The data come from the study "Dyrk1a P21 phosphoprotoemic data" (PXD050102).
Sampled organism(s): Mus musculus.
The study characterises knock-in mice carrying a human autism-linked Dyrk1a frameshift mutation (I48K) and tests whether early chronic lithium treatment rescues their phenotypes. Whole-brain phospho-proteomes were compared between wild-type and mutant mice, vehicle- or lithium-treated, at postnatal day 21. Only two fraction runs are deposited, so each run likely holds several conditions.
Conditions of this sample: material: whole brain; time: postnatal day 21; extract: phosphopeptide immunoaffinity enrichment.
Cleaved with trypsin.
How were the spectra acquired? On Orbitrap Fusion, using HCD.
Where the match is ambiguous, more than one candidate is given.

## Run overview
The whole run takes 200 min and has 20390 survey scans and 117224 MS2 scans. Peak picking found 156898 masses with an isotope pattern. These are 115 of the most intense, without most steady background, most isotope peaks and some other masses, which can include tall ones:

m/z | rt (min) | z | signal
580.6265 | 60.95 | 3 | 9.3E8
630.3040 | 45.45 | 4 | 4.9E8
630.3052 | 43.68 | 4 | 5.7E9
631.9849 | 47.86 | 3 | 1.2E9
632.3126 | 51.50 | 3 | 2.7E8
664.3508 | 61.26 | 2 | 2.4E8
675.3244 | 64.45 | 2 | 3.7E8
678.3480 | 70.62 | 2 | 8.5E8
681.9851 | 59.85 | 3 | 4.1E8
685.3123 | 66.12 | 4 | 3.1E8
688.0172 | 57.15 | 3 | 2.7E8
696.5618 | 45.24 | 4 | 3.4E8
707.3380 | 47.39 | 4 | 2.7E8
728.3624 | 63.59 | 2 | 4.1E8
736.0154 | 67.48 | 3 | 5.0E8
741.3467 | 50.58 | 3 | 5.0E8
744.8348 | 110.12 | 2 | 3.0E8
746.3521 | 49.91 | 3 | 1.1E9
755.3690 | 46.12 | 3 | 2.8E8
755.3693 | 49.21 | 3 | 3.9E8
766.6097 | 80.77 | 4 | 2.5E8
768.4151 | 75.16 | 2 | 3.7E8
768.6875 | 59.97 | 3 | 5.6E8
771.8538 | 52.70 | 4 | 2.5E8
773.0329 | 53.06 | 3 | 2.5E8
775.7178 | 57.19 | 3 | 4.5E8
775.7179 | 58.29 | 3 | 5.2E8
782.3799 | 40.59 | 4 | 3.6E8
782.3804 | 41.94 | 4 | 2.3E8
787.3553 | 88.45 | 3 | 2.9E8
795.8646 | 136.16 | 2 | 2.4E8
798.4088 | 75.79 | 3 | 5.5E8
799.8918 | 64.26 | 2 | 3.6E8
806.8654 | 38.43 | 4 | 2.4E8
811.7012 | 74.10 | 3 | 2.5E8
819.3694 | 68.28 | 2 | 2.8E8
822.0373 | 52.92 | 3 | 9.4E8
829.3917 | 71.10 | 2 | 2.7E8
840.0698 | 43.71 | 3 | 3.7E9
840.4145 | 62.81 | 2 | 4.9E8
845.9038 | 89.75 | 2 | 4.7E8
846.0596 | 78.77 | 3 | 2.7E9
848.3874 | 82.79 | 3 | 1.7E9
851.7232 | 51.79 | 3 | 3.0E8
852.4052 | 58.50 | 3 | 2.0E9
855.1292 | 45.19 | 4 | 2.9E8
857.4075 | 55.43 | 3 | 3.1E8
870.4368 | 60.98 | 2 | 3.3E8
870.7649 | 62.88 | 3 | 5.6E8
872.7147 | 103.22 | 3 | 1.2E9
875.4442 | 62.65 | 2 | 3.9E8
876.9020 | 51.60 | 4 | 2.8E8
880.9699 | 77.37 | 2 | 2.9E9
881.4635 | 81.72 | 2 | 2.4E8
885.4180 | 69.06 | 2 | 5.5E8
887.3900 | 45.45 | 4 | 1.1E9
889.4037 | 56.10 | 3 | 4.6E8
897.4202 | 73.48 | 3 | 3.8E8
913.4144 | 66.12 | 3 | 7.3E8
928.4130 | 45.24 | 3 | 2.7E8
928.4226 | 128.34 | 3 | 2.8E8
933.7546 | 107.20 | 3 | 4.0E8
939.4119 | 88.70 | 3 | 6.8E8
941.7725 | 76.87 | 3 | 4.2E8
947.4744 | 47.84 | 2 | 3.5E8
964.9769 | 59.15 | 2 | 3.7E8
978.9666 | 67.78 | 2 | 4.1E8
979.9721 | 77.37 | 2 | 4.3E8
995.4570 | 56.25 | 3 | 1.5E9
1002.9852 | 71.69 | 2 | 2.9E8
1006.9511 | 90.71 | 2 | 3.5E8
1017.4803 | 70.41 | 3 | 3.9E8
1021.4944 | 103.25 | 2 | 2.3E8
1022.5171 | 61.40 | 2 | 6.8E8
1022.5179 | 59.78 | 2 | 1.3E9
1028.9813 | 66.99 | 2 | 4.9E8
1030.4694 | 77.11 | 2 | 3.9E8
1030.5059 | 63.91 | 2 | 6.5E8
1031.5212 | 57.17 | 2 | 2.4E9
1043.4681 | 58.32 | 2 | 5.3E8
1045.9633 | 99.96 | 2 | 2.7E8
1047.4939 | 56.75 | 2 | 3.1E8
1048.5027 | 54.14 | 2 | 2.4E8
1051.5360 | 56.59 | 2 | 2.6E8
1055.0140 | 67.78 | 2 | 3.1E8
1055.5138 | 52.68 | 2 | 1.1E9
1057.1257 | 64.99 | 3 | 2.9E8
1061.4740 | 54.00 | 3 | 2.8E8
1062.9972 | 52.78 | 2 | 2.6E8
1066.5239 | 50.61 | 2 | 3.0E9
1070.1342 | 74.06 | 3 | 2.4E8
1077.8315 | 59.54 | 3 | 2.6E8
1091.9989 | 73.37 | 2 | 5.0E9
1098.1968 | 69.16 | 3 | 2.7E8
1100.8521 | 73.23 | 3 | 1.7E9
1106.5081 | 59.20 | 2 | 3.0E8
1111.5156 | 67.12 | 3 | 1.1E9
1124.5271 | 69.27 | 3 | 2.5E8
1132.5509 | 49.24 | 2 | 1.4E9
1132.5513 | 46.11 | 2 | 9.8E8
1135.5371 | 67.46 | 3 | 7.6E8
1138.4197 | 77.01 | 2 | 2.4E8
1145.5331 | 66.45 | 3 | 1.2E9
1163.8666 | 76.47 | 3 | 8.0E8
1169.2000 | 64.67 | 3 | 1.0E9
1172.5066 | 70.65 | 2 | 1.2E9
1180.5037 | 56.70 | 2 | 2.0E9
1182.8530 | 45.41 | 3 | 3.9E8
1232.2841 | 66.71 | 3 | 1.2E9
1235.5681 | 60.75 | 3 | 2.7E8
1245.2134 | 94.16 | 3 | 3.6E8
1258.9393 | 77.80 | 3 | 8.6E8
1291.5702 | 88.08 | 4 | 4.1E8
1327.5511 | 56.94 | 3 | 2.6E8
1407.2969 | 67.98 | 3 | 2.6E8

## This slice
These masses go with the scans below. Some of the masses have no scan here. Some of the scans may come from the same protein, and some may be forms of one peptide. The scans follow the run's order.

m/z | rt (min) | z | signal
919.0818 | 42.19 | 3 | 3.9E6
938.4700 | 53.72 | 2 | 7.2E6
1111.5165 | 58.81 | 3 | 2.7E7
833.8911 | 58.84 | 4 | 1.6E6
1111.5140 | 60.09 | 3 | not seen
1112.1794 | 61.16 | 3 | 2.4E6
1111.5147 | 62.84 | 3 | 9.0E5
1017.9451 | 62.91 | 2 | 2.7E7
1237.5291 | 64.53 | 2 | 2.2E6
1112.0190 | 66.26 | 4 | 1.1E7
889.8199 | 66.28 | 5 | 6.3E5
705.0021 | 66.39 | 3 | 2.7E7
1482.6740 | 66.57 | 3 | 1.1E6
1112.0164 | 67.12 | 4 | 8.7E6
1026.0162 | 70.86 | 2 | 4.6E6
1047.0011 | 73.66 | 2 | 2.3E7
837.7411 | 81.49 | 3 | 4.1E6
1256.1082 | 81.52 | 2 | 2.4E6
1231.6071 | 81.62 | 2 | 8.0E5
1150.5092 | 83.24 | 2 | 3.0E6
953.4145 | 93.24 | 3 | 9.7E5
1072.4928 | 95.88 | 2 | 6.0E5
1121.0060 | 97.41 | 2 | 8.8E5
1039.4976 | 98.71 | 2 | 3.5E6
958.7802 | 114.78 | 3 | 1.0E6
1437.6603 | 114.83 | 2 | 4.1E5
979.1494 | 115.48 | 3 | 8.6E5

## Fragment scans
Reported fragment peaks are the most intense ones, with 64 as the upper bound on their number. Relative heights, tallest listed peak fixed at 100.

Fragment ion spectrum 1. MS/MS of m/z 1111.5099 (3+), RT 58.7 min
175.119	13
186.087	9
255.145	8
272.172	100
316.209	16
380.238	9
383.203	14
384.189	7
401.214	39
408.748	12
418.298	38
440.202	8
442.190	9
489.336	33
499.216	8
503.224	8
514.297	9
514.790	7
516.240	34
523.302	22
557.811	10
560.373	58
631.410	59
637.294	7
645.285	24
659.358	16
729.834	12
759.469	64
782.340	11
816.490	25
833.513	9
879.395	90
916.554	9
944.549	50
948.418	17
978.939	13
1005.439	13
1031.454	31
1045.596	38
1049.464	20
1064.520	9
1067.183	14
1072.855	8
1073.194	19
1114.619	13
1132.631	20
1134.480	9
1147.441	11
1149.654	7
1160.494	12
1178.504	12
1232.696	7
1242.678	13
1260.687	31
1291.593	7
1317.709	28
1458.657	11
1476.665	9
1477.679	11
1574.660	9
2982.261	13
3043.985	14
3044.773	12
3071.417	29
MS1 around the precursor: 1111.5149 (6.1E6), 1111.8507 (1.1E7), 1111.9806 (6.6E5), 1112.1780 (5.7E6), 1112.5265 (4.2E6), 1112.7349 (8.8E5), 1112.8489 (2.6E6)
Ions assigned: {"y1": 175.119, "y2": 272.172, "y3": 401.214, "y4": 516.240, "y5": 645.285, "y6": 782.340, "y7": 879.395, "y7(2+)": 440.202, "y9": 1147.441, "y14": 1574.660, "b1": 418.298, "b2": 489.336, "b3": 560.373, "b4": 631.410, "b5": 759.469, "b6": 816.490, "b7": 944.549, "b8": 1045.596, "b9": 1132.631, "b10": 1260.687, "b11": 1317.709, "y2-NH3": 255.145, "y3-H2O": 383.203, "y3-NH3": 384.189, "y4-NH3": 499.216, "y8-H3PO4": 948.418, "y9-H3PO4": 1049.464, "y10-H3PO4": 1178.504, "y11-H3PO4": 1291.593, "y14-H3PO4": 1476.665, "b9-H2O": 1114.619, "b10-H2O": 1242.678, "a7": 916.554, "a10": 1232.696, "QG internal": 186.087, "PTQD internal": 442.190, "y14-H3PO4 iso1": 1477.679}
Match: (+304.21)-LAAAQGQTSQGPTQDGGALETS(+79.97)PHEDEPR, high, 98%
Protein: Elongation factor-like GTPase 1 (Efl1, Q8C0D5)

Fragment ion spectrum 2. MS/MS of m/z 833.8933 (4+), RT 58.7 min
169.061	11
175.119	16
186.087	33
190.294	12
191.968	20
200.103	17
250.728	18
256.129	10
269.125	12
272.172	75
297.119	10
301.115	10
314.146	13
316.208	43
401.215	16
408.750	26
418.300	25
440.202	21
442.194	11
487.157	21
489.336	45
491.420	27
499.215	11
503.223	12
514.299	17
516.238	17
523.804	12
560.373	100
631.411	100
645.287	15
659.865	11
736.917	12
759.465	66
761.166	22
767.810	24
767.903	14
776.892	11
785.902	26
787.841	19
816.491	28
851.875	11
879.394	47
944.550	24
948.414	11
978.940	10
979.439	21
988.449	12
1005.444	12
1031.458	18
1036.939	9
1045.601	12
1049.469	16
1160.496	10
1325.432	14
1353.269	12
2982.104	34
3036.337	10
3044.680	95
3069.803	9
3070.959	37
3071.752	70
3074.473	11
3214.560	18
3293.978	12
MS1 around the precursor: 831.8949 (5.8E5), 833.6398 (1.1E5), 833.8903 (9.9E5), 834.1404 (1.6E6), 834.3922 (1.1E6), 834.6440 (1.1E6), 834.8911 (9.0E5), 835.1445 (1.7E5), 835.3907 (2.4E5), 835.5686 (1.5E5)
The same neutral mass as scan 1, at another charge and at about the same time. Recurring here: that scan's b8, y1, y2, y3, y4, y5, y7 and y7(2+).
Ions assigned: {"y1": 175.119, "y2": 272.172, "y3": 401.215, "y4": 516.238, "y5": 645.287, "y7": 879.394, "y7(2+)": 440.202, "y19(2+)": 1036.939, "b1": 418.300, "b2": 489.336, "b3": 560.373, "b4": 631.411, "b5": 759.465, "b6": 816.491, "b7": 944.550, "b8": 1045.601, "y4-NH3": 499.215, "y8-H3PO4": 948.414, "y9-H3PO4": 1049.469, "QG internal": 186.087, "AQ internal": 200.103, "GPT internal": 256.129, "QDG internal": 301.115, "QGQ internal": 314.146, "PTQD internal": 442.194}
Match: (+304.21)-LAAAQGQTSQGPTQDGGALETS(+79.97)PHEDEPR, high, 98%
Protein: Elongation factor-like GTPase 1 (Efl1, Q8C0D5)

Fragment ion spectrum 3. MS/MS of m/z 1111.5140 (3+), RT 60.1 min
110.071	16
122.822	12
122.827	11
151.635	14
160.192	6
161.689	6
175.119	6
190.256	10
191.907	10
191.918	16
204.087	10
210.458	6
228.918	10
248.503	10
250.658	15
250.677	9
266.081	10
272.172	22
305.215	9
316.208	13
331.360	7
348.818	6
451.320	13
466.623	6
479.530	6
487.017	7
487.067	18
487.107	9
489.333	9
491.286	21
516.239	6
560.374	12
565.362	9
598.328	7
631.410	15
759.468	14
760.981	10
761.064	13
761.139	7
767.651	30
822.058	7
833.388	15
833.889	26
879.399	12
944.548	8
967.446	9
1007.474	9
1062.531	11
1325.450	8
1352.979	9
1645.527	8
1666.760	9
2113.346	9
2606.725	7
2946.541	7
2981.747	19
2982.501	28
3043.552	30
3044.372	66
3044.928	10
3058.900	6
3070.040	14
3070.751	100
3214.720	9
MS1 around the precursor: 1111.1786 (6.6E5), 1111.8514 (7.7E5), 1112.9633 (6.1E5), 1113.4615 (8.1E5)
The same precursor as scan 1. The peaks in common include that scan's b3, b4, b5, b7, y1, y2, y4 and y7.
Ions assigned: {"y1": 175.119, "y2": 272.172, "y4": 516.239, "y7": 879.399, "b2": 489.333, "b3": 560.374, "b4": 631.410, "b5": 759.468, "b7": 944.548, "b27-NH3": 3044.372, "precursor(2+)": 1666.760, "imm(H)": 110.071, "whole tag": 305.215}
Match: (+304.21)-LAAAQGQTSQGPTQDGGALETS(+79.97)PHEDEPR, low, 50%; alternatively (+304.21)-LAAAQGQTS(+79.97)QGPTQDGGALETSPHEDEPR, very low, 15%; alternatively (+304.21)-LAAAQGQT(+79.97)SQGPTQDGGALETSPHEDEPR, very low, 10%; alternatively (+304.21)-LAAAQGQTSQGPTQDGGALET(+79.97)SPHEDEPR, very low, 5%; alternatively none of these, very low, 20%
Protein: Elongation factor-like GTPase 1 (Efl1, Q8C0D5)

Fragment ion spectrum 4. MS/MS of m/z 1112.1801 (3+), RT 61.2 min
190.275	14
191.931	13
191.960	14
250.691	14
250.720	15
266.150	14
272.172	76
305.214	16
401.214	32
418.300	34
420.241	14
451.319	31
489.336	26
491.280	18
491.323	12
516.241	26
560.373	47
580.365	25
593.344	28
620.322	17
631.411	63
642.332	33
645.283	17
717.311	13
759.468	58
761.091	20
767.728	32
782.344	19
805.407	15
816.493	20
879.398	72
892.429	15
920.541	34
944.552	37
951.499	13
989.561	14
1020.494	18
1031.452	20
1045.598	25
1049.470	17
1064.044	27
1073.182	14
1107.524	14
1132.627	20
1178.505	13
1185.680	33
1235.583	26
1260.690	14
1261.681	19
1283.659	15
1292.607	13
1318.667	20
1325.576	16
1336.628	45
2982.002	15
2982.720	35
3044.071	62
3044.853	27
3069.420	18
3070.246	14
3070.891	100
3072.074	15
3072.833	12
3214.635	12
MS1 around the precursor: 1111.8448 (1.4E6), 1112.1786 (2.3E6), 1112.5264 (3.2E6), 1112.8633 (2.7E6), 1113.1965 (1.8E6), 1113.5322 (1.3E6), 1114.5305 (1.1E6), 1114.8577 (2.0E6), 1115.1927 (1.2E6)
Ions assigned: {"y2": 272.172, "y3": 401.214, "y4": 516.241, "y5": 645.283, "y6": 782.344, "y7": 879.398, "b1": 418.300, "b2": 489.336, "b3": 560.373, "b4": 631.411, "b5": 759.468, "b6": 816.493, "b7": 944.552, "b8": 1045.598, "b9": 1132.627, "b10": 1260.690, "y9-H3PO4": 1049.470, "y10-H3PO4": 1178.505, "whole tag": 305.214}
Match: (+304.21)-LAAAQGQTSQGPTQDGGALETS(+79.97)PHEDEPR at M+2, fairly high, 90%; alternatively (+304.21)-LAAAQGQTSQGPTQDGGALET(+79.97)SPHEDEPR at M+2, very low, 5%
Protein: Elongation factor-like GTPase 1 (Efl1, Q8C0D5)

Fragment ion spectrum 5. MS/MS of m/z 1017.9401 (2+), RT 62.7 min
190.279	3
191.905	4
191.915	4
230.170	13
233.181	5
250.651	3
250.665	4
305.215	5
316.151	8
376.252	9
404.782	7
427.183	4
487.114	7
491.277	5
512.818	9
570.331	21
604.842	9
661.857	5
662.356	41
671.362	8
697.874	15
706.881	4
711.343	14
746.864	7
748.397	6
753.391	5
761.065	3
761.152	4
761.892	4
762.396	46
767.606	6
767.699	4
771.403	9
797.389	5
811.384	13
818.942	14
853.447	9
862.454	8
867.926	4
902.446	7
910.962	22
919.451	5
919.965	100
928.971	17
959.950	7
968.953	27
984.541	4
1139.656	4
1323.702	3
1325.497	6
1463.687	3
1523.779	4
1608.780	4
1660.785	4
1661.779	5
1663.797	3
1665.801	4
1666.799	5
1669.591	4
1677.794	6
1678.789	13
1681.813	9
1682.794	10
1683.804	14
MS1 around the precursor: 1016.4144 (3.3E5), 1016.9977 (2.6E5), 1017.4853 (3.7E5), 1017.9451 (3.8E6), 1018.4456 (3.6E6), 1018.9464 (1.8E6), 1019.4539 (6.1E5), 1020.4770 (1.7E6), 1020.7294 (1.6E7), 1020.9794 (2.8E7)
Ions assigned: {"b1": 376.252, "b5": 1139.656, "b7(2+)": 711.343, "b8(2+)": 746.864, "b9(2+)": 811.384, "b10(2+)": 867.926, "y3-H3PO4": 316.151, "b6-H3PO4(2+)": 604.842, "b7-H3PO4": 1323.702, "b7-H3PO4(2+)": 662.356, "b8-H3PO4(2+)": 697.874, "b9-H3PO4": 1523.779, "b9-H3PO4(2+)": 762.396, "b10-H3PO4(2+)": 818.942, "precursor-H3PO4(2+)": 968.953, "whole tag": 305.215}
Match: (+304.21)-AK(+304.21)SEDS(+79.97)DAELS(+79.97)D, high, 99%
Protein: Zinc finger MYM-type protein 4 (Zmym4, A2A791)

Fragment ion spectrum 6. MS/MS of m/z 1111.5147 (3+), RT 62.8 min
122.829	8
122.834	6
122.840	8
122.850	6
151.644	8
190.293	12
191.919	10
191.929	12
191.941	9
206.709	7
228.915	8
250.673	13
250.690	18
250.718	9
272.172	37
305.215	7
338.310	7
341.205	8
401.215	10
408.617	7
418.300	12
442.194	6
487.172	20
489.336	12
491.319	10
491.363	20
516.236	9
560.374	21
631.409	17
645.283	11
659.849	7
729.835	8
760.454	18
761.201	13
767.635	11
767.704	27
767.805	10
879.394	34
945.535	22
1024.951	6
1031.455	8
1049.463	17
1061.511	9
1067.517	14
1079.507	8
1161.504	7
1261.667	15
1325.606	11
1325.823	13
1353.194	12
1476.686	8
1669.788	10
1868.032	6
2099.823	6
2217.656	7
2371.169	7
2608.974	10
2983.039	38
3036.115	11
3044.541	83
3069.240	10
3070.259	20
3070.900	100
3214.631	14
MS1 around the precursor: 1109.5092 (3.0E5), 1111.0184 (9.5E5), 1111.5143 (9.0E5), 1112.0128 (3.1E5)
Same precursor as scan 1, but 4 min later. Shared peaks include scan 1's b2, b3, b4, y2, y3, y4, y5 and y7.
Ions assigned: {"y2": 272.172, "y3": 401.215, "y4": 516.236, "y5": 645.283, "y7": 879.394, "b1": 418.300, "b2": 489.336, "b3": 560.374, "b4": 631.409, "y9-H3PO4": 1049.463, "y14-H3PO4": 1476.686, "whole tag": 305.215}
Match: (+304.21)-LAAAQGQTSQGPTQDGGALETS(+79.97)PHEDEPR, medium, 80%; alternatively (+304.21)-LAAAQGQTSQGPTQDGGALET(+79.97)SPHEDEPR, very low, 5%
Protein: Elongation factor-like GTPase 1 (Efl1, Q8C0D5)

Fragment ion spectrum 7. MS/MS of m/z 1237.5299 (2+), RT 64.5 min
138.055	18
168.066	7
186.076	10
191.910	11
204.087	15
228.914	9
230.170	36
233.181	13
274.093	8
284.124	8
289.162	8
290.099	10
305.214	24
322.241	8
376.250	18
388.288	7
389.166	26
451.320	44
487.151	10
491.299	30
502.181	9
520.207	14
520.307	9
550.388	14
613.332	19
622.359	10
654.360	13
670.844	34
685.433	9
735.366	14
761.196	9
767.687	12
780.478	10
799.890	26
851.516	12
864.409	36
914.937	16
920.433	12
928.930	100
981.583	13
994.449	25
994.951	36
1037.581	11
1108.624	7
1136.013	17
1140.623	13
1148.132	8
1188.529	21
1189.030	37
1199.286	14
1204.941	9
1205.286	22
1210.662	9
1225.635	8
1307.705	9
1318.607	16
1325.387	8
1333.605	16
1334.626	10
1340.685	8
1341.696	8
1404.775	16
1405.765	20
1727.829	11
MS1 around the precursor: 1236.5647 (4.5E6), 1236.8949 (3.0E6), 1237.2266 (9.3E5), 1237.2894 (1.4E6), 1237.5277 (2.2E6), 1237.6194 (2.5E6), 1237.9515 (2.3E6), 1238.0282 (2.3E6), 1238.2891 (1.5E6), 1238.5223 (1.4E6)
Ions assigned: {"y4": 487.151, "b3": 981.583, "b6": 1340.685, "b7(2+)": 735.366, "b8(2+)": 799.890, "b9": 1727.829, "b9(2+)": 864.409, "b10(2+)": 928.930, "b11(2+)": 994.449, "y3-H3PO4": 290.099, "y4-H3PO4": 389.166, "y5-H3PO4": 520.207, "b14-H3PO4(2+)": 1136.013, "precursor-H3PO4(2+)": 1188.529, "whole tag": 305.214, "b11(2+) iso1": 994.951, "precursor-H3PO4(2+) iso1": 1189.030, "b6 iso1": 1341.696}
Match: (+304.21)-K(+304.21)EDEDDEEEEMVS(+79.97)DS, high, 98%
Protein: Smad nuclear-interacting protein 1 (Snip1, Q8BIZ6)

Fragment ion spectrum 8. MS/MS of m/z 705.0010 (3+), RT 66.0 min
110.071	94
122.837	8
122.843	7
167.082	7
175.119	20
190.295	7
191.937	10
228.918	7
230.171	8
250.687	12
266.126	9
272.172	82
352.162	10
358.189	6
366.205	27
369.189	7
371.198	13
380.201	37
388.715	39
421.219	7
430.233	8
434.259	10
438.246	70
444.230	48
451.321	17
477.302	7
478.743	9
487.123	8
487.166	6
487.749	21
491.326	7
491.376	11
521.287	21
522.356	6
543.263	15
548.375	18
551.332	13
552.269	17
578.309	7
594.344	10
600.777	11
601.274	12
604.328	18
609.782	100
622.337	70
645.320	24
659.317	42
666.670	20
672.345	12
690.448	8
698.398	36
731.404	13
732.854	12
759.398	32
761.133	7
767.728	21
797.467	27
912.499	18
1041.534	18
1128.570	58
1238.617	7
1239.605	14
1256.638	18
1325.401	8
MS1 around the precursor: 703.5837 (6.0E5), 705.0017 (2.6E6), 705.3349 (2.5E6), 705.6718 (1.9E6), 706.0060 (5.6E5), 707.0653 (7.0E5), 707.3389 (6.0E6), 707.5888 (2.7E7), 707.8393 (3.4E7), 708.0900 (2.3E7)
Ions assigned: {"y1": 175.119, "y2": 272.172, "b1": 434.259, "b2": 521.287, "b3": 622.337, "b4": 759.398, "b4(2+)": 380.201, "b5(2+)": 444.230, "b6(2+)": 487.749, "b7(2+)": 552.269, "b8(2+)": 609.782, "b9(2+)": 659.317, "b10(2+)": 732.854, "y4-H3PO4": 438.246, "y5-H3PO4": 551.332, "y6-H3PO4": 698.398, "y7-H3PO4": 797.467, "y8-H3PO4": 912.499, "y9-H3PO4": 1041.534, "y10-H3PO4": 1128.570, "y11-H3PO4": 1256.638, "b3-H2O": 604.328, "b4-H2O(2+)": 371.198, "b6-H2O(2+)": 478.743, "b7-H2O(2+)": 543.263, "b8-H2O(2+)": 600.777, "b8-NH3(2+)": 601.274, "a3": 594.344, "a4": 731.404, "precursor-H3PO4(3+)": 672.345, "HQ internal": 266.126, "imm(H)": 110.071}
Match: (+304.21)-ESTHQSEDVFLPS(+79.97)PR, high, 99%
Protein: Rho GTPase-activating protein 5 (Arhgap5, P97393)

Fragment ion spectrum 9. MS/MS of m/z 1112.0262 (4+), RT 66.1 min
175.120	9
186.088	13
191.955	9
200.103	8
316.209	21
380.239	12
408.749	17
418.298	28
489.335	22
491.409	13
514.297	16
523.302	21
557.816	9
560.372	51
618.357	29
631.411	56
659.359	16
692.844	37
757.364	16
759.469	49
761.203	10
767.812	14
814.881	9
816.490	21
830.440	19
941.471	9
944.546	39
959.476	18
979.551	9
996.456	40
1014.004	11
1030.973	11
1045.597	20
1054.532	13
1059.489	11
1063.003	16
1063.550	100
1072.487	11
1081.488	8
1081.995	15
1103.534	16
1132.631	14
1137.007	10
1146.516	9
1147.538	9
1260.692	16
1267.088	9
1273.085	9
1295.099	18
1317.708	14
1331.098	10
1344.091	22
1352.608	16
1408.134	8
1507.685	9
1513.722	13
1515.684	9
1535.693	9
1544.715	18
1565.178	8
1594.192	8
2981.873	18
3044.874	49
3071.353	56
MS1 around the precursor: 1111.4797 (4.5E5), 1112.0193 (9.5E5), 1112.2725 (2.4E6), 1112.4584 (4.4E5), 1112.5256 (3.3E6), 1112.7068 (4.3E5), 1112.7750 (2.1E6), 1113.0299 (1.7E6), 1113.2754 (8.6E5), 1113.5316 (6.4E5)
Compared with scan 2, the neutral mass is about 1112.53 Da heavier. Shared peaks include scan 2's b2, b3, b4, b5, b6, b7, b8 and y1. Moved by the same mass, divided by the ion's charge: that scan's y3 to 1513.722 (y14 here), y7(2+) to 996.456 (y18(2+) here).
Ions assigned: {"y1": 175.120, "y6": 618.357, "y8": 830.440, "y9": 959.476, "y13(2+)": 692.844, "y14": 1513.722, "y14(2+)": 757.364, "y15(2+)": 814.881, "y18(2+)": 996.456, "y25(2+)": 1344.091, "b1": 418.298, "b2": 489.335, "b3": 560.372, "b4": 631.411, "b5": 759.469, "b6": 816.490, "b7": 944.546, "b8": 1045.597, "b9": 1132.631, "b10": 1260.692, "b11": 1317.708, "y9-H2O": 941.471, "y19-H3PO4(2+)": 1030.973, "y20-H3PO4(2+)": 1081.488, "y25-H3PO4(2+)": 1295.099, "y26-H3PO4(2+)": 1352.608, "y29-H3PO4(2+)": 1515.684, "QG internal": 186.088, "AQ internal": 200.103, "y20-H3PO4(2+) iso1": 1081.995}
Match: (+304.21)-LAAAQGQTSQGPTQDGGALETS(+79.97)PHEDEPRGDEPDVASVSR, fairly high, 95%
Protein: Elongation factor-like GTPase 1 (Efl1, Q8C0D5)

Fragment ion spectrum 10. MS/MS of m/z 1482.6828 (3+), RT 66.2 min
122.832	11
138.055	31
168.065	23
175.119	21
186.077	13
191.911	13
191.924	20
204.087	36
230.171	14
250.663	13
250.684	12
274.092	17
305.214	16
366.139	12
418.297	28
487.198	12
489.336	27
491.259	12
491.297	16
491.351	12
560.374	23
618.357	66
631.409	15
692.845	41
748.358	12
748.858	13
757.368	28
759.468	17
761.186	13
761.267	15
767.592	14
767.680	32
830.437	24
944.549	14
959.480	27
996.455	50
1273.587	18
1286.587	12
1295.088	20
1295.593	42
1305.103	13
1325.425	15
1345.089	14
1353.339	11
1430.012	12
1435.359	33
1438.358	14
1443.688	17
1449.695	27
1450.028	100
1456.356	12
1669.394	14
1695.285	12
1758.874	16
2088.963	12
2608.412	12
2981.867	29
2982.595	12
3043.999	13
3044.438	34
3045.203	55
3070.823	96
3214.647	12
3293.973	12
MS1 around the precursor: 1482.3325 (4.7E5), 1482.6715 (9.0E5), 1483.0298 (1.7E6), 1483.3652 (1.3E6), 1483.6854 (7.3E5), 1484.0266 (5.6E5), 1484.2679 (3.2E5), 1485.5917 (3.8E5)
Ions assigned: {"y1": 175.119, "y6": 618.357, "y8": 830.437, "y9": 959.480, "y13(2+)": 692.845, "y14(2+)": 757.368, "y18(2+)": 996.455, "b1": 418.297, "b2": 489.336, "b3": 560.374, "b4": 631.409, "b5": 759.468, "b7": 944.549, "y14-H2O(2+)": 748.358, "y14-NH3(2+)": 748.858, "y25-H3PO4(2+)": 1295.088, "precursor-H3PO4(3+)": 1449.695, "whole tag": 305.214, "y25-H3PO4(2+) iso1": 1295.593, "precursor-H3PO4(3+) iso1": 1450.028}
Match: (+304.21)-LAAAQGQTSQGPTQDGGALETS(+79.97)PHEDEPRGDEPDVASVSR at M+1, medium, 75%; alternatively none of these, very low, 25%
Protein: Elongation factor-like GTPase 1 (Efl1, Q8C0D5), if the peptide is right

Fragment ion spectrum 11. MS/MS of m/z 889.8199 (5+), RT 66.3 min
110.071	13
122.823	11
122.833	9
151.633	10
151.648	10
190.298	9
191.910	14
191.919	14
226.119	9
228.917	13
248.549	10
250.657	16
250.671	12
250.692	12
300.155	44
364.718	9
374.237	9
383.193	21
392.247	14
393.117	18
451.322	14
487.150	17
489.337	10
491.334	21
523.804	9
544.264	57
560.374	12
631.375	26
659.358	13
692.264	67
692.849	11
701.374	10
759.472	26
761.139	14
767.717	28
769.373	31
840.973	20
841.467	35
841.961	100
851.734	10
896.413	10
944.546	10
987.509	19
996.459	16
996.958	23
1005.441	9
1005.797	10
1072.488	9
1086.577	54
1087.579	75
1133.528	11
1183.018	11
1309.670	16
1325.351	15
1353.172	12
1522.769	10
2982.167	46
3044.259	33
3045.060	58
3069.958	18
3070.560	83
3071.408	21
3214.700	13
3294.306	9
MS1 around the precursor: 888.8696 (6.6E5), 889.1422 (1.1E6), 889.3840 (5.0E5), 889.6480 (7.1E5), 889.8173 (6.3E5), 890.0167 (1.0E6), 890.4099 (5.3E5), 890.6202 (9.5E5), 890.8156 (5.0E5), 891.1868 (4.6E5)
Ions assigned: {"y13(2+)": 692.849, "y18(2+)": 996.459, "b2": 489.337, "b3": 560.374, "b5": 759.472, "b7": 944.546, "imm(H)": 110.071, "y18(2+) iso1": 996.958}
Match: (+304.21)-LAAAQGQTSQGPTQDGGALETS(+79.97)PHEDEPRGDEPDVASVSR, low, 40%; alternatively (+304.21)-LAAAQGQTSQGPT(+79.97)QDGGALETSPHEDEPRGDEPDVASVSR, very low, 5%; alternatively none of these, low, 55%
Protein: Elongation factor-like GTPase 1 (Efl1, Q8C0D5), if the peptide is right

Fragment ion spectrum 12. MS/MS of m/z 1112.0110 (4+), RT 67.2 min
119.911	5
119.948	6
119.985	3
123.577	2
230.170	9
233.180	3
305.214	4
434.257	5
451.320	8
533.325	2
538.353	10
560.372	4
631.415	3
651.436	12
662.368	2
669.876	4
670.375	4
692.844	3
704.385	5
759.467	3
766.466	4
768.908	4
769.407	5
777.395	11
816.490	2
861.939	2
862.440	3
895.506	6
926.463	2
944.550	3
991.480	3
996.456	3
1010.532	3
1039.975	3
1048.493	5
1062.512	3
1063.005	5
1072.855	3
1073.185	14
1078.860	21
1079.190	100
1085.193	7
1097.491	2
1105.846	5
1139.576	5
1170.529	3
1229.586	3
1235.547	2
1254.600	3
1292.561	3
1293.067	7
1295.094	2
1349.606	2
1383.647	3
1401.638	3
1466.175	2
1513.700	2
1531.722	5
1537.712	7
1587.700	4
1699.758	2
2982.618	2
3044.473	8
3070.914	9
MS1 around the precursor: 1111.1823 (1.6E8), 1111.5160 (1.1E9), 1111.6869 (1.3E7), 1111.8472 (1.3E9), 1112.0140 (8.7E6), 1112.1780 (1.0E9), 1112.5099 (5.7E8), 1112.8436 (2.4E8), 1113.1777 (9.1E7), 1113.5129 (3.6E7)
Ions assigned: {"y13(2+)": 692.844, "y18(2+)": 996.456, "b3": 560.372, "b4": 631.415, "b5": 759.467, "b6": 816.490, "b7": 944.550, "y25-H3PO4(2+)": 1295.094, "whole tag": 305.214}
Match: (+304.21)-LAAAQGQTSQGPTQDGGALETS(+79.97)PHEDEPRGDEPDVASVSR, very low, 25%; alternatively (+304.21)-LAAAQGQTSQGPTQDGGALET(+79.97)SPHEDEPRGDEPDVASVSR, very low, 20%; alternatively (+304.21)-LAAAQGQTS(+79.97)QGPTQDGGALETSPHEDEPRGDEPDVASVSR, very low, 10%; alternatively none of these, low, 45%
Protein: Elongation factor-like GTPase 1 (Efl1, Q8C0D5), if the peptide is right

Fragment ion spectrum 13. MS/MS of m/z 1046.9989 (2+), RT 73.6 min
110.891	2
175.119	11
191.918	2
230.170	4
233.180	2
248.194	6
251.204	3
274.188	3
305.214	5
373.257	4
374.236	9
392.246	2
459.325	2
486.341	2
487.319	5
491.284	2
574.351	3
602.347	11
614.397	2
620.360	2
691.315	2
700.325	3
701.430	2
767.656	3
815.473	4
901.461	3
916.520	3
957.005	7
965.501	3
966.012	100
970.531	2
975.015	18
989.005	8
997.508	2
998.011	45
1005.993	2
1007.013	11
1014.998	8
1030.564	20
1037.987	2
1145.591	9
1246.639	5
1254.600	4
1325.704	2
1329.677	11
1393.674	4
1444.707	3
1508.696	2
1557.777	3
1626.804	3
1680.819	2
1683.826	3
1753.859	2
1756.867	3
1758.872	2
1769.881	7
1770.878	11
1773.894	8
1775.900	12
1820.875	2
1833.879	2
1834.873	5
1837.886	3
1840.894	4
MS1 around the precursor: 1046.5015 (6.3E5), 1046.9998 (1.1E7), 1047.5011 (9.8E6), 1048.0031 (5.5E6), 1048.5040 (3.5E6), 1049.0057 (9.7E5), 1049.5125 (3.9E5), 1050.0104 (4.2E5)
Ions assigned: {"y1": 175.119, "y2": 274.188, "y3": 373.257, "y4": 486.341, "y5": 614.397, "y6": 701.430, "y7": 815.473, "y8": 916.520, "y9": 1030.564, "y10": 1145.591, "y11": 1246.639, "y12": 1393.674, "y13": 1508.696, "b3": 700.325, "y12-CH4SO": 1329.677, "y13-CH4SO": 1444.707, "y14-CH4SO": 1557.777, "b2-H3PO4": 487.319, "b3-H3PO4": 602.347, "precursor-H3PO4(2+)": 998.011, "precursor-CH4SO(2+)": 1014.998, "precursor-H2O(2+)": 1037.987, "whole tag": 305.214}
Match: (+304.21)-S(+79.97)LDM(+15.99)TDNTNSQLVVR, high, 99%
Protein: Rho guanine nucleotide exchange factor 7 (Arhgef7, Q9ES28)

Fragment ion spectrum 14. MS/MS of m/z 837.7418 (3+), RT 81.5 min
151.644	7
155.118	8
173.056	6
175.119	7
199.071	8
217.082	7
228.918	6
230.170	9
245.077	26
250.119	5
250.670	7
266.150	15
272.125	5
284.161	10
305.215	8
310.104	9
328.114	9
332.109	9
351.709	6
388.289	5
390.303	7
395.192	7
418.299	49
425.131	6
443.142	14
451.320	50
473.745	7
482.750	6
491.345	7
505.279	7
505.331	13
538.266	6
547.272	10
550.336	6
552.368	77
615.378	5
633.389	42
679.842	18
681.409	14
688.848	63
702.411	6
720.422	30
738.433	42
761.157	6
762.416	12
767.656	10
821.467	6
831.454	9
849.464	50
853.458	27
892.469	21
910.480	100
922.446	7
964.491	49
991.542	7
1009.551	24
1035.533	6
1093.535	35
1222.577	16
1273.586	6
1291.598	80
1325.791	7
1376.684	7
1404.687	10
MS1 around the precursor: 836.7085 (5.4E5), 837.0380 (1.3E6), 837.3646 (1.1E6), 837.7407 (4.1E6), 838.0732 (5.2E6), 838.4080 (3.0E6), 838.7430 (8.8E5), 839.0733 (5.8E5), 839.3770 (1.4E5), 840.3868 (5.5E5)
Ions assigned: {"y1": 451.320, "y2": 552.368, "y3": 681.409, "y4": 738.433, "y5": 853.458, "y6": 910.480, "y7": 1009.551, "y7(2+)": 505.279, "b1": 418.299, "b2": 505.331, "b3": 633.389, "b4": 720.422, "b5": 849.464, "b6": 964.491, "b7": 1093.535, "b8": 1222.577, "y6-H2O": 892.469, "y7-H2O": 991.542, "b3-H2O": 615.378, "b4-H2O": 702.411, "b5-H2O": 831.454, "b9-H3PO4": 1291.598, "b10-H3PO4": 1404.687, "a1": 390.303, "a5": 821.467, "GD internal": 173.056, "SE-H2O internal": 199.071, "SE internal": 217.082, "ED internal": 245.077, "VGD internal": 272.125, "SED internal": 332.109, "whole tag": 305.215}
Match: (+304.21)-ISQSEDEES(+79.97)IVGDGETK(+304.21), high, 99%
Protein: Stannin (Snn, P61807)

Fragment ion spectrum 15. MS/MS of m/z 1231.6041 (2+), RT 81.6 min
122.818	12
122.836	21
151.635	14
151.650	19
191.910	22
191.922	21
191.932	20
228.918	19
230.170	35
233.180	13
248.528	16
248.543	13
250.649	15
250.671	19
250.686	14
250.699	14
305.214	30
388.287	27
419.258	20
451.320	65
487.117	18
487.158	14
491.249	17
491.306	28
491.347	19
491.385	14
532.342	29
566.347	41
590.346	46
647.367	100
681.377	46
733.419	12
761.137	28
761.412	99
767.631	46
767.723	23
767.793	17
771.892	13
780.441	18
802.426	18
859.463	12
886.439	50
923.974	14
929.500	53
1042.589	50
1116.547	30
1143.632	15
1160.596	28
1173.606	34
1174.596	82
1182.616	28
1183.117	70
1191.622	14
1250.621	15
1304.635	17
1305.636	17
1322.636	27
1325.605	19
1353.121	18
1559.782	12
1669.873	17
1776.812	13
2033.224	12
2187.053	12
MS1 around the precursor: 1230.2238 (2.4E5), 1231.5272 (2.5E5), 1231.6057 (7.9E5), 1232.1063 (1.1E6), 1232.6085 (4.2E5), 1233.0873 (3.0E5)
Ions assigned: {"y1": 451.320, "y2": 566.347, "y3": 681.377, "y4": 780.441, "b2": 419.258, "b3": 532.342, "b4": 647.367, "b5": 761.412, "b7": 929.500, "b8": 1042.589, "b9": 1143.632, "y9-H3PO4": 1322.636, "a5": 733.419, "precursor-H3PO4(2+)": 1182.616, "whole tag": 305.214, "precursor-H3PO4(2+) iso1": 1183.117}
Match: (+304.21)-GGIDNPAITS(+79.97)DQEVDDK(+304.21), fairly high, 95%
Protein: Rho GTPase-activating protein 5 (Arhgap5, P97393)

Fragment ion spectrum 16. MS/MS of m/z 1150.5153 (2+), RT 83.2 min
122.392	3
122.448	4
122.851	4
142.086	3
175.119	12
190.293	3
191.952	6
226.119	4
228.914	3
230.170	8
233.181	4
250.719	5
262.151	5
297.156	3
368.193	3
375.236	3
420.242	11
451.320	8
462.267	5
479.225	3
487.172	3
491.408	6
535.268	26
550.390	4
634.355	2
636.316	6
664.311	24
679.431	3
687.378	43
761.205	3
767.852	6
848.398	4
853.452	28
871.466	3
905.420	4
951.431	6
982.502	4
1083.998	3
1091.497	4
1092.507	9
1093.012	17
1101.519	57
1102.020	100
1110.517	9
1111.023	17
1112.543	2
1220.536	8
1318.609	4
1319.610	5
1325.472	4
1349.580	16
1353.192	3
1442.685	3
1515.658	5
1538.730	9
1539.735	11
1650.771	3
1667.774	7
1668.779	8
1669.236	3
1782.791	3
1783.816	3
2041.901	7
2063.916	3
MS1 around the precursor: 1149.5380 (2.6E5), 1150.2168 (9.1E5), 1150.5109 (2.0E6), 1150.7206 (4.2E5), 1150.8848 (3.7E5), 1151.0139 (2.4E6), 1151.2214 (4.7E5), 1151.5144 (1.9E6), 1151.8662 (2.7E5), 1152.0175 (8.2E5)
Ions assigned: {"y1": 175.119, "y2": 262.151, "y3": 375.236, "y4": 462.267, "y6": 687.378, "y8": 951.431, "b1": 420.242, "b2": 535.268, "b3": 664.311, "b5": 848.398, "b6": 905.420, "b7": 1091.497, "b8": 1220.536, "b9": 1349.580, "y8-H3PO4": 853.452, "y9-H3PO4": 982.502, "y14-H3PO4": 1538.730, "y15-H3PO4": 1667.774, "y16-H3PO4": 1782.791, "b11-H3PO4": 1515.658, "a3": 636.316, "precursor-H3PO4(2+)": 1101.519, "PQ internal": 226.119, "precursor-H3PO4(2+) iso1": 1102.020, "y14-H3PO4 iso1": 1539.735, "y15-H3PO4 iso1": 1668.779}
Match: (+304.21)-DDEPSGWEEPS(+79.97)PQSISR, high, 99%
Protein: Trinucleotide repeat-containing gene 6B protein (Tnrc6b, Q8BKI2)

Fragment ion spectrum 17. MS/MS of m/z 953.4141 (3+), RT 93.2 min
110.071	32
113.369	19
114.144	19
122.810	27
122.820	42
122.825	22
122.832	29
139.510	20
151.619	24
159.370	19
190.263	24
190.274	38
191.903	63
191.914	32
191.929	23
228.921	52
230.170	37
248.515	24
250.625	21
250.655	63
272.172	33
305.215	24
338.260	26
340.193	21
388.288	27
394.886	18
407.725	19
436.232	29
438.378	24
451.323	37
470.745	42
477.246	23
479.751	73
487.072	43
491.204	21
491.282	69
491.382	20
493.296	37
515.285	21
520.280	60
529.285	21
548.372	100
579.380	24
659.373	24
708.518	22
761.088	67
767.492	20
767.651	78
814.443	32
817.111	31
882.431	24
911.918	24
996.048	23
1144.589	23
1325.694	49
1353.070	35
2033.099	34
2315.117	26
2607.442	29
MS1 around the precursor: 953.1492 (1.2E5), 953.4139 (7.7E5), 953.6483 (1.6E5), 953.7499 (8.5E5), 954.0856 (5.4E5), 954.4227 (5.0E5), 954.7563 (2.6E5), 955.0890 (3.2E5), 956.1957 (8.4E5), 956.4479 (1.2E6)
Ions assigned: {"y1": 451.323, "y2": 548.372, "b2": 493.296, "b5": 814.443, "b5(2+)": 407.725, "b6(2+)": 436.232, "b7(2+)": 479.751, "b8(2+)": 529.285, "b9": 1144.589, "b4-H2O": 659.373, "b7-H2O(2+)": 470.745, "b8-H2O(2+)": 520.280, "imm(H)": 110.071, "whole tag": 305.215}
Match: (+304.21)-STPSHGSVSS(+79.97)LNS(+79.97)TGS(+79.97)LS(+79.97)PK(+304.21), very low, 25%; alternatively (+304.21)-STPSHGSVSSLNS(+79.97)T(+79.97)GS(+79.97)LS(+79.97)PK(+304.21), very low, 20%; alternatively (+304.21)-STPSHGSVSS(+79.97)LNS(+79.97)T(+79.97)GSLS(+79.97)PK(+304.21), very low, 20%; alternatively (+304.21)-STPSHGSVSS(+79.97)LNST(+79.97)GS(+79.97)LS(+79.97)PK(+304.21), very low, 15%; alternatively none of these, very low, 20%
Protein: Epidermal growth factor receptor substrate 15-like 1 (Eps15l1, Q60902)

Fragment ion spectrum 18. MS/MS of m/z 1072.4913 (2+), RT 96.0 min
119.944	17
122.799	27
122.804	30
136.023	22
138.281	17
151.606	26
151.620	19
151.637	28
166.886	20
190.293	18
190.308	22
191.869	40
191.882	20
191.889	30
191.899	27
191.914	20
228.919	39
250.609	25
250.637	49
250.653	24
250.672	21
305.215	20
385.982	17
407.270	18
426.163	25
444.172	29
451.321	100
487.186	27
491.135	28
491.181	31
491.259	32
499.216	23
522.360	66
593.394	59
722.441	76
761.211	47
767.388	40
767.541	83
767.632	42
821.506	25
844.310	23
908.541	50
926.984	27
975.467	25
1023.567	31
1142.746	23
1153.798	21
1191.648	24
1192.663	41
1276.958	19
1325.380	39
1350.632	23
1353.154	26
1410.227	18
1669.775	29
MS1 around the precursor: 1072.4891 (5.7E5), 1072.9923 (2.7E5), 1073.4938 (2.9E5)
Ions assigned: {"y1": 451.321, "y2": 522.360, "y3": 593.394, "y4": 722.441, "y5": 821.506, "y6": 908.541, "y7": 1023.567, "y9": 1191.648, "b4": 444.172, "b4-H2O": 426.163, "whole tag": 305.215}
Match: (+42.01)-AENSLS(+79.97)DGGPADSVEAAK(+304.21), fairly high, 85%; alternatively (+42.01)-AENS(+79.97)LSDGGPADSVEAAK(+304.21), very low, 10%
Protein: Nucleosome assembly protein 1-like 4 (Nap1l4, Q78ZA7)

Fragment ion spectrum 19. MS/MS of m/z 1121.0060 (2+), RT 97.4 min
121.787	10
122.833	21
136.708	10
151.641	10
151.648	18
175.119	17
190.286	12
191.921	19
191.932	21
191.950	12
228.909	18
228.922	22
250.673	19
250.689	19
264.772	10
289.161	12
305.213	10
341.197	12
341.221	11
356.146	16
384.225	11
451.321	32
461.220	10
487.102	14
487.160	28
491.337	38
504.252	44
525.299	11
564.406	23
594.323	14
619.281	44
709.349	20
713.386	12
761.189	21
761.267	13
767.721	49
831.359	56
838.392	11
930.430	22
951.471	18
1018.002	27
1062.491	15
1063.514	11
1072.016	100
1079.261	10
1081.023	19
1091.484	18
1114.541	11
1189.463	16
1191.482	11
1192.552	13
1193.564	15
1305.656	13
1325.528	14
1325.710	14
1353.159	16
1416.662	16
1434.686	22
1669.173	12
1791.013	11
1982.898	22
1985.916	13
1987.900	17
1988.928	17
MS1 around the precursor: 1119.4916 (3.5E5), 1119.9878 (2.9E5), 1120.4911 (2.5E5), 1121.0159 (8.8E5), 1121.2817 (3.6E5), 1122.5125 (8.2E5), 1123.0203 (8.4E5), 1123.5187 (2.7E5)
Ions assigned: {"y1": 175.119, "y2": 289.161, "y4": 504.252, "y5": 619.281, "y7": 831.359, "y8": 930.430, "y10": 1192.552, "y11": 1305.656, "y12": 1434.686, "b2": 525.299, "y12-H2O": 1416.662, "b3-H3PO4": 594.323, "b4-H3PO4": 709.349, "b5-H3PO4": 838.392, "b6-H3PO4": 951.471, "b7-H3PO4": 1114.541, "precursor-H3PO4(2+)": 1072.016, "whole tag": 305.213, "y10 iso1": 1193.564}
Match: (+304.21)-GYS(+79.97)DEIYVVPDDSQNR, high, 99%
Protein: Rho GTPase-activating protein 5 (Arhgap5, P97393)

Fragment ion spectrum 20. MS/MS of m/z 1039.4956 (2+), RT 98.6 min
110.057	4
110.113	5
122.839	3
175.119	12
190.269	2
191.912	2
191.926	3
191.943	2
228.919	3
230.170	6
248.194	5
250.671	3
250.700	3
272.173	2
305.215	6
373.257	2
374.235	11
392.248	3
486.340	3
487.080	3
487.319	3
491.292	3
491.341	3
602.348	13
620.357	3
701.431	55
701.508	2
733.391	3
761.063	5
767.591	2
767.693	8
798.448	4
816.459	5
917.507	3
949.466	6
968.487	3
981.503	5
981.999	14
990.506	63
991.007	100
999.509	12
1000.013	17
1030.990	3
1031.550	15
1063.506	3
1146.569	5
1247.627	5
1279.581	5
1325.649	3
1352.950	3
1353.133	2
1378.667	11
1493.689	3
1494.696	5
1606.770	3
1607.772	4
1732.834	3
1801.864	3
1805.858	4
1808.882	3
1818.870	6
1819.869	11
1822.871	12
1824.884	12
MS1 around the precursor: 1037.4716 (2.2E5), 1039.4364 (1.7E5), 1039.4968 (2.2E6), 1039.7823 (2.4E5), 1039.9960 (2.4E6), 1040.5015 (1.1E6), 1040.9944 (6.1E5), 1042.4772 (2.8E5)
Ions assigned: {"y1": 175.119, "y3": 373.257, "y4": 486.340, "y6": 701.431, "y7-NH3": 798.448, "b2-H3PO4": 487.319, "b3-H3PO4": 602.348, "b4-H3PO4": 733.391, "b6-H3PO4": 949.466, "b7-H3PO4": 1063.506, "b11-H3PO4": 1493.689, "b12-H3PO4": 1606.770, "whole tag": 305.215, "b11-H3PO4 iso1": 1494.696, "b12-H3PO4 iso1": 1607.772}
Match: (+304.21)-S(+79.97)LDMTDNTNSQLVVR at M+1, low, 50%; alternatively (+304.21)-SLDMTDNT(+79.97)N(+0.98)SQLVVR, very low, 20%; alternatively (+304.21)-SLDMT(+79.97)DNTNSQLVVR at M+1, very low, 5%; alternatively none of these, very low, 25%
Protein: Rho guanine nucleotide exchange factor 7 (Arhgef7, Q9ES28), if the peptide is right

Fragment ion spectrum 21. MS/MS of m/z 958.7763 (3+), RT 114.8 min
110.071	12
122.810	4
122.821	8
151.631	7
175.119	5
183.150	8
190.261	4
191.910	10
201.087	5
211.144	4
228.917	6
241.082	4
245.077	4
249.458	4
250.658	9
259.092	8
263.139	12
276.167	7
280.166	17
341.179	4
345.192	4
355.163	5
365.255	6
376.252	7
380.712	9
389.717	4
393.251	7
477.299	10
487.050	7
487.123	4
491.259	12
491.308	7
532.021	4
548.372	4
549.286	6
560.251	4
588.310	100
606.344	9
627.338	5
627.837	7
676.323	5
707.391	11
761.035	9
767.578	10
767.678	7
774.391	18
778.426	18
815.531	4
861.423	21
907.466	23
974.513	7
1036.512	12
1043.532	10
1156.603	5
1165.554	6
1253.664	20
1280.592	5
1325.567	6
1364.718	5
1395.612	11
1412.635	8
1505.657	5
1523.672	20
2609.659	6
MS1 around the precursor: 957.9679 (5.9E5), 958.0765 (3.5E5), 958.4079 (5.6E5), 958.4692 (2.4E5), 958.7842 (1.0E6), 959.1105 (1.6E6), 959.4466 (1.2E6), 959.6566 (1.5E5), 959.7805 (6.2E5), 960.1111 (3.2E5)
Ions assigned: {"y1": 175.119, "y2": 276.167, "y4": 491.259, "y5": 588.310, "y6": 774.391, "y7": 861.423, "y8": 974.513, "y11(2+)": 676.323, "b1": 376.252, "b2": 477.299, "b3": 606.344, "b4": 707.391, "b5": 778.426, "b6": 907.466, "b7": 1036.512, "b8": 1165.554, "b9": 1280.592, "b10": 1395.612, "b11": 1523.672, "y9-H3PO4": 1043.532, "y10-H3PO4": 1156.603, "y11-H3PO4": 1253.664, "y11-H3PO4(2+)": 627.338, "b11-H2O": 1505.657, "PL-CO internal": 183.150, "AE internal": 201.087, "PL internal": 211.144, "EE-H2O internal": 241.082, "ED internal": 245.077, "EE internal": 259.092, "y11-H3PO4(2+) iso1": 627.837}
Match: (+304.21)-ATETAEEEDDQPLS(+79.97)LSWPTNTR, high, 99%
Protein: Isoform 2 of Sodium/potassium/calcium exchanger 2 (Slc24a2, Q8BUN9-2) (or a close relative)

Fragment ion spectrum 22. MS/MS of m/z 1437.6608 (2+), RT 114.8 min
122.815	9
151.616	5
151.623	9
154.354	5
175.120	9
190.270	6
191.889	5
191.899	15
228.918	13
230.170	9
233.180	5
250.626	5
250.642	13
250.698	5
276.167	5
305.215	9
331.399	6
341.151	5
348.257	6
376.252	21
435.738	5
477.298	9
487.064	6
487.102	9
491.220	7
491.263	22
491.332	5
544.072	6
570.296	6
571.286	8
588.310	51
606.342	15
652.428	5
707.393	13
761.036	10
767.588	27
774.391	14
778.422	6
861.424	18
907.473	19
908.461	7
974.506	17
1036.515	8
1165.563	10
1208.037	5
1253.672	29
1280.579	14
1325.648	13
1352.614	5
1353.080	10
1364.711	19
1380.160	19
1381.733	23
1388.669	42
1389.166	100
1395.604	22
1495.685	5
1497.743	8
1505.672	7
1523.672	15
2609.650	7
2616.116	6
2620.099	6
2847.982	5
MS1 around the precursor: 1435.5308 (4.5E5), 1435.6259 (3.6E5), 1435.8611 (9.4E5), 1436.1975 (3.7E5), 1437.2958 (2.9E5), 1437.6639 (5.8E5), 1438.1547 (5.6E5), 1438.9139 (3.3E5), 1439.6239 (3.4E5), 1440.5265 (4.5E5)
Same neutral mass as scan 21, at another charge and at about the same time. The peaks in common include that scan's b11, y1, y2, y4, y5, y6, y7 and y8.
Ions assigned: {"y1": 175.120, "y2": 276.167, "y4": 491.263, "y5": 588.310, "y6": 774.391, "y7": 861.424, "y8": 974.506, "b1": 376.252, "b2": 477.298, "b3": 606.342, "b4": 707.393, "b5": 778.422, "b6": 907.473, "b7": 1036.515, "b8": 1165.563, "b9": 1280.579, "b10": 1395.604, "b11": 1523.672, "y5-H2O": 570.296, "y5-NH3": 571.286, "y11-H3PO4": 1253.672, "y12-H3PO4": 1381.733, "b11-H2O": 1505.672, "a1": 348.257, "precursor-H3PO4(2+)": 1388.669, "whole tag": 305.215, "precursor-H3PO4(2+) iso1": 1389.166}
Match: (+304.21)-ATETAEEEDDQPLS(+79.97)LSWPTNTR, high, 99%
Protein: Isoform 2 of Sodium/potassium/calcium exchanger 2 (Slc24a2, Q8BUN9-2) (or a close relative)

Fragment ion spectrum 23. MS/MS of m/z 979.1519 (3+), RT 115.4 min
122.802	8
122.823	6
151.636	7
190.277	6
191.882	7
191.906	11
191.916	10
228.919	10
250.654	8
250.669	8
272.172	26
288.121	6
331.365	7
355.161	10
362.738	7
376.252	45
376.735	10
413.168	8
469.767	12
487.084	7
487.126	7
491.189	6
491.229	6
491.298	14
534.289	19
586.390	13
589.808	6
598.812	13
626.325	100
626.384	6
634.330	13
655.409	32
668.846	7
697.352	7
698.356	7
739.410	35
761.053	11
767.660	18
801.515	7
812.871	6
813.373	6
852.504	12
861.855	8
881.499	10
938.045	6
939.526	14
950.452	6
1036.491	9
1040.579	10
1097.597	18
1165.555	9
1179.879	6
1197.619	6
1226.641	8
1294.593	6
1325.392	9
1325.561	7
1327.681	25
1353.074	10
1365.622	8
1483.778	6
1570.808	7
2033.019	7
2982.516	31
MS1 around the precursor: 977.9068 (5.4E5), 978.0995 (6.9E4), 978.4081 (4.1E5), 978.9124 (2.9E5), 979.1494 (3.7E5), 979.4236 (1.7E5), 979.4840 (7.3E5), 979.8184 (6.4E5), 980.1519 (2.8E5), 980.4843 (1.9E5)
Ions assigned: {"y2": 272.172, "y5": 626.325, "y6": 739.410, "y7": 852.504, "y8": 939.526, "y9": 1040.579, "y10": 1097.597, "y11": 1226.641, "y12": 1327.681, "y14": 1483.778, "y15": 1570.808, "b1": 376.252, "b3": 586.390, "b8": 1165.555, "b9": 1294.593, "b10": 1365.622, "b4-H3PO4": 655.409, "b6-H3PO4": 881.499, "EAS internal": 288.121, "PQE internal": 355.161, "PEGE internal": 413.168}
Match: (+304.21)-APLS(+79.97)PEGEEASGVTEGTSILPQEPR, high, 99%
Protein: Calcineurin-binding protein cabin-1 (Cabin1, G3X8Q1)

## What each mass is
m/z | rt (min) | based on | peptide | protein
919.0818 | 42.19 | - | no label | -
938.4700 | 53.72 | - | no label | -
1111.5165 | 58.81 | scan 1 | (+304.21)-LAAAQGQTSQGPTQDGGALETS(+79.97)PHEDEPR | Efl1
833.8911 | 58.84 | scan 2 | (+304.21)-LAAAQGQTSQGPTQDGGALETS(+79.97)PHEDEPR | Efl1
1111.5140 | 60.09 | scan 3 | (+304.21)-LAAAQGQTSQGPTQDGGALETS(+79.97)PHEDEPR (site uncertain) | Efl1
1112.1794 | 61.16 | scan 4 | (+304.21)-LAAAQGQTSQGPTQDGGALETS(+79.97)PHEDEPR at M+2 (site uncertain) | Efl1
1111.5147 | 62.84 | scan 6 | (+304.21)-LAAAQGQTSQGPTQDGGALETS(+79.97)PHEDEPR (site uncertain) | Efl1
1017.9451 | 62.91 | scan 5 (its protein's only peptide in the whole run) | (+304.21)-AK(+304.21)SEDS(+79.97)DAELS(+79.97)D | Zmym4 (rests on one peptide)
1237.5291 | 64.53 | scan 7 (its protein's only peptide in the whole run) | (+304.21)-K(+304.21)EDEDDEEEEMVS(+79.97)DS | Snip1 (rests on one peptide)
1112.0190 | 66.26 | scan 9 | (+304.21)-LAAAQGQTSQGPTQDGGALETS(+79.97)PHEDEPRGDEPDVASVSR | Efl1
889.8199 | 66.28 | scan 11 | (+304.21)-LAAAQGQTSQGPTQDGGALETS(+79.97)PHEDEPRGDEPDVASVSR (only a guess) | Efl1, if the peptide is right
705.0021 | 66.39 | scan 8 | (+304.21)-ESTHQSEDVFLPS(+79.97)PR | Arhgap5
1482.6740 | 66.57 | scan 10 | (+304.21)-LAAAQGQTSQGPTQDGGALETS(+79.97)PHEDEPRGDEPDVASVSR at M+1 (uncertain) | Efl1, if the peptide is right
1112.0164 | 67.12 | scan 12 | (+304.21)-LAAAQGQTSQGPTQDGGALETS(+79.97)PHEDEPRGDEPDVASVSR (only a guess) | Efl1, if the peptide is right
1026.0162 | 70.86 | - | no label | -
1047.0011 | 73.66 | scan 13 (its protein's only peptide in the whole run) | (+304.21)-S(+79.97)LDM(+15.99)TDNTNSQLVVR | Arhgef7 (rests on one peptide)
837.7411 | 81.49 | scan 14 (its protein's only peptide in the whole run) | (+304.21)-ISQSEDEES(+79.97)IVGDGETK(+304.21) | Snn (rests on one peptide)
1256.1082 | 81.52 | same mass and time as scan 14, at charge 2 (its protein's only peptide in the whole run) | (+304.21)-ISQSEDEES(+79.97)IVGDGETK(+304.21) | Snn (rests on one peptide)
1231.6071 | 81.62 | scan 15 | (+304.21)-GGIDNPAITS(+79.97)DQEVDDK(+304.21) | Arhgap5
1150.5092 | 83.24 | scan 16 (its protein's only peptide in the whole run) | (+304.21)-DDEPSGWEEPS(+79.97)PQSISR | Tnrc6b (rests on one peptide)
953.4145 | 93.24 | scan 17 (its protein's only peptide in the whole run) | (+304.21)-STPSHGSVSS(+79.97)LNS(+79.97)TGS(+79.97)LS(+79.97)PK(+304.21) (site uncertain) | Eps15l1 (rests on one peptide)
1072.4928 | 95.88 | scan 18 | (+42.01)-AENSLS(+79.97)DGGPADSVEAAK(+304.21) (site uncertain) | Nap1l4
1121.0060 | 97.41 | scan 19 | (+304.21)-GYS(+79.97)DEIYVVPDDSQNR | Arhgap5
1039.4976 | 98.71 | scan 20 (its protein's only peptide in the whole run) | (+304.21)-S(+79.97)LDMTDNTNSQLVVR at M+1 (uncertain) | Arhgef7, if the peptide is right (rests on one peptide)
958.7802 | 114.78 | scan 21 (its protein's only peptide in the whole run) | (+304.21)-ATETAEEEDDQPLS(+79.97)LSWPTNTR | Slc24a2 (or a close relative) (rests on one peptide)
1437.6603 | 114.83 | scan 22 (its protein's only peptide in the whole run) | (+304.21)-ATETAEEEDDQPLS(+79.97)LSWPTNTR | Slc24a2 (or a close relative) (rests on one peptide)
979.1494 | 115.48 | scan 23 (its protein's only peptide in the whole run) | (+304.21)-APLS(+79.97)PEGEEASGVTEGTSILPQEPR | Cabin1 (rests on one peptide)

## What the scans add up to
- Scans 1, 2, 3, 4, 6 and 9: 2 peptides of Elongation factor-like GTPase 1 (Efl1, Q8C0D5). These scans cover residues 453-492 of its 1127 residues. Scans 10, 11 and 12 may belong here too.
- Scans 8, 15 and 19: 3 peptides of Rho GTPase-activating protein 5 (Arhgap5, P97393). These scans cover residues 956-970, 1103-1118 and 1210-1226 of its 1503 residues.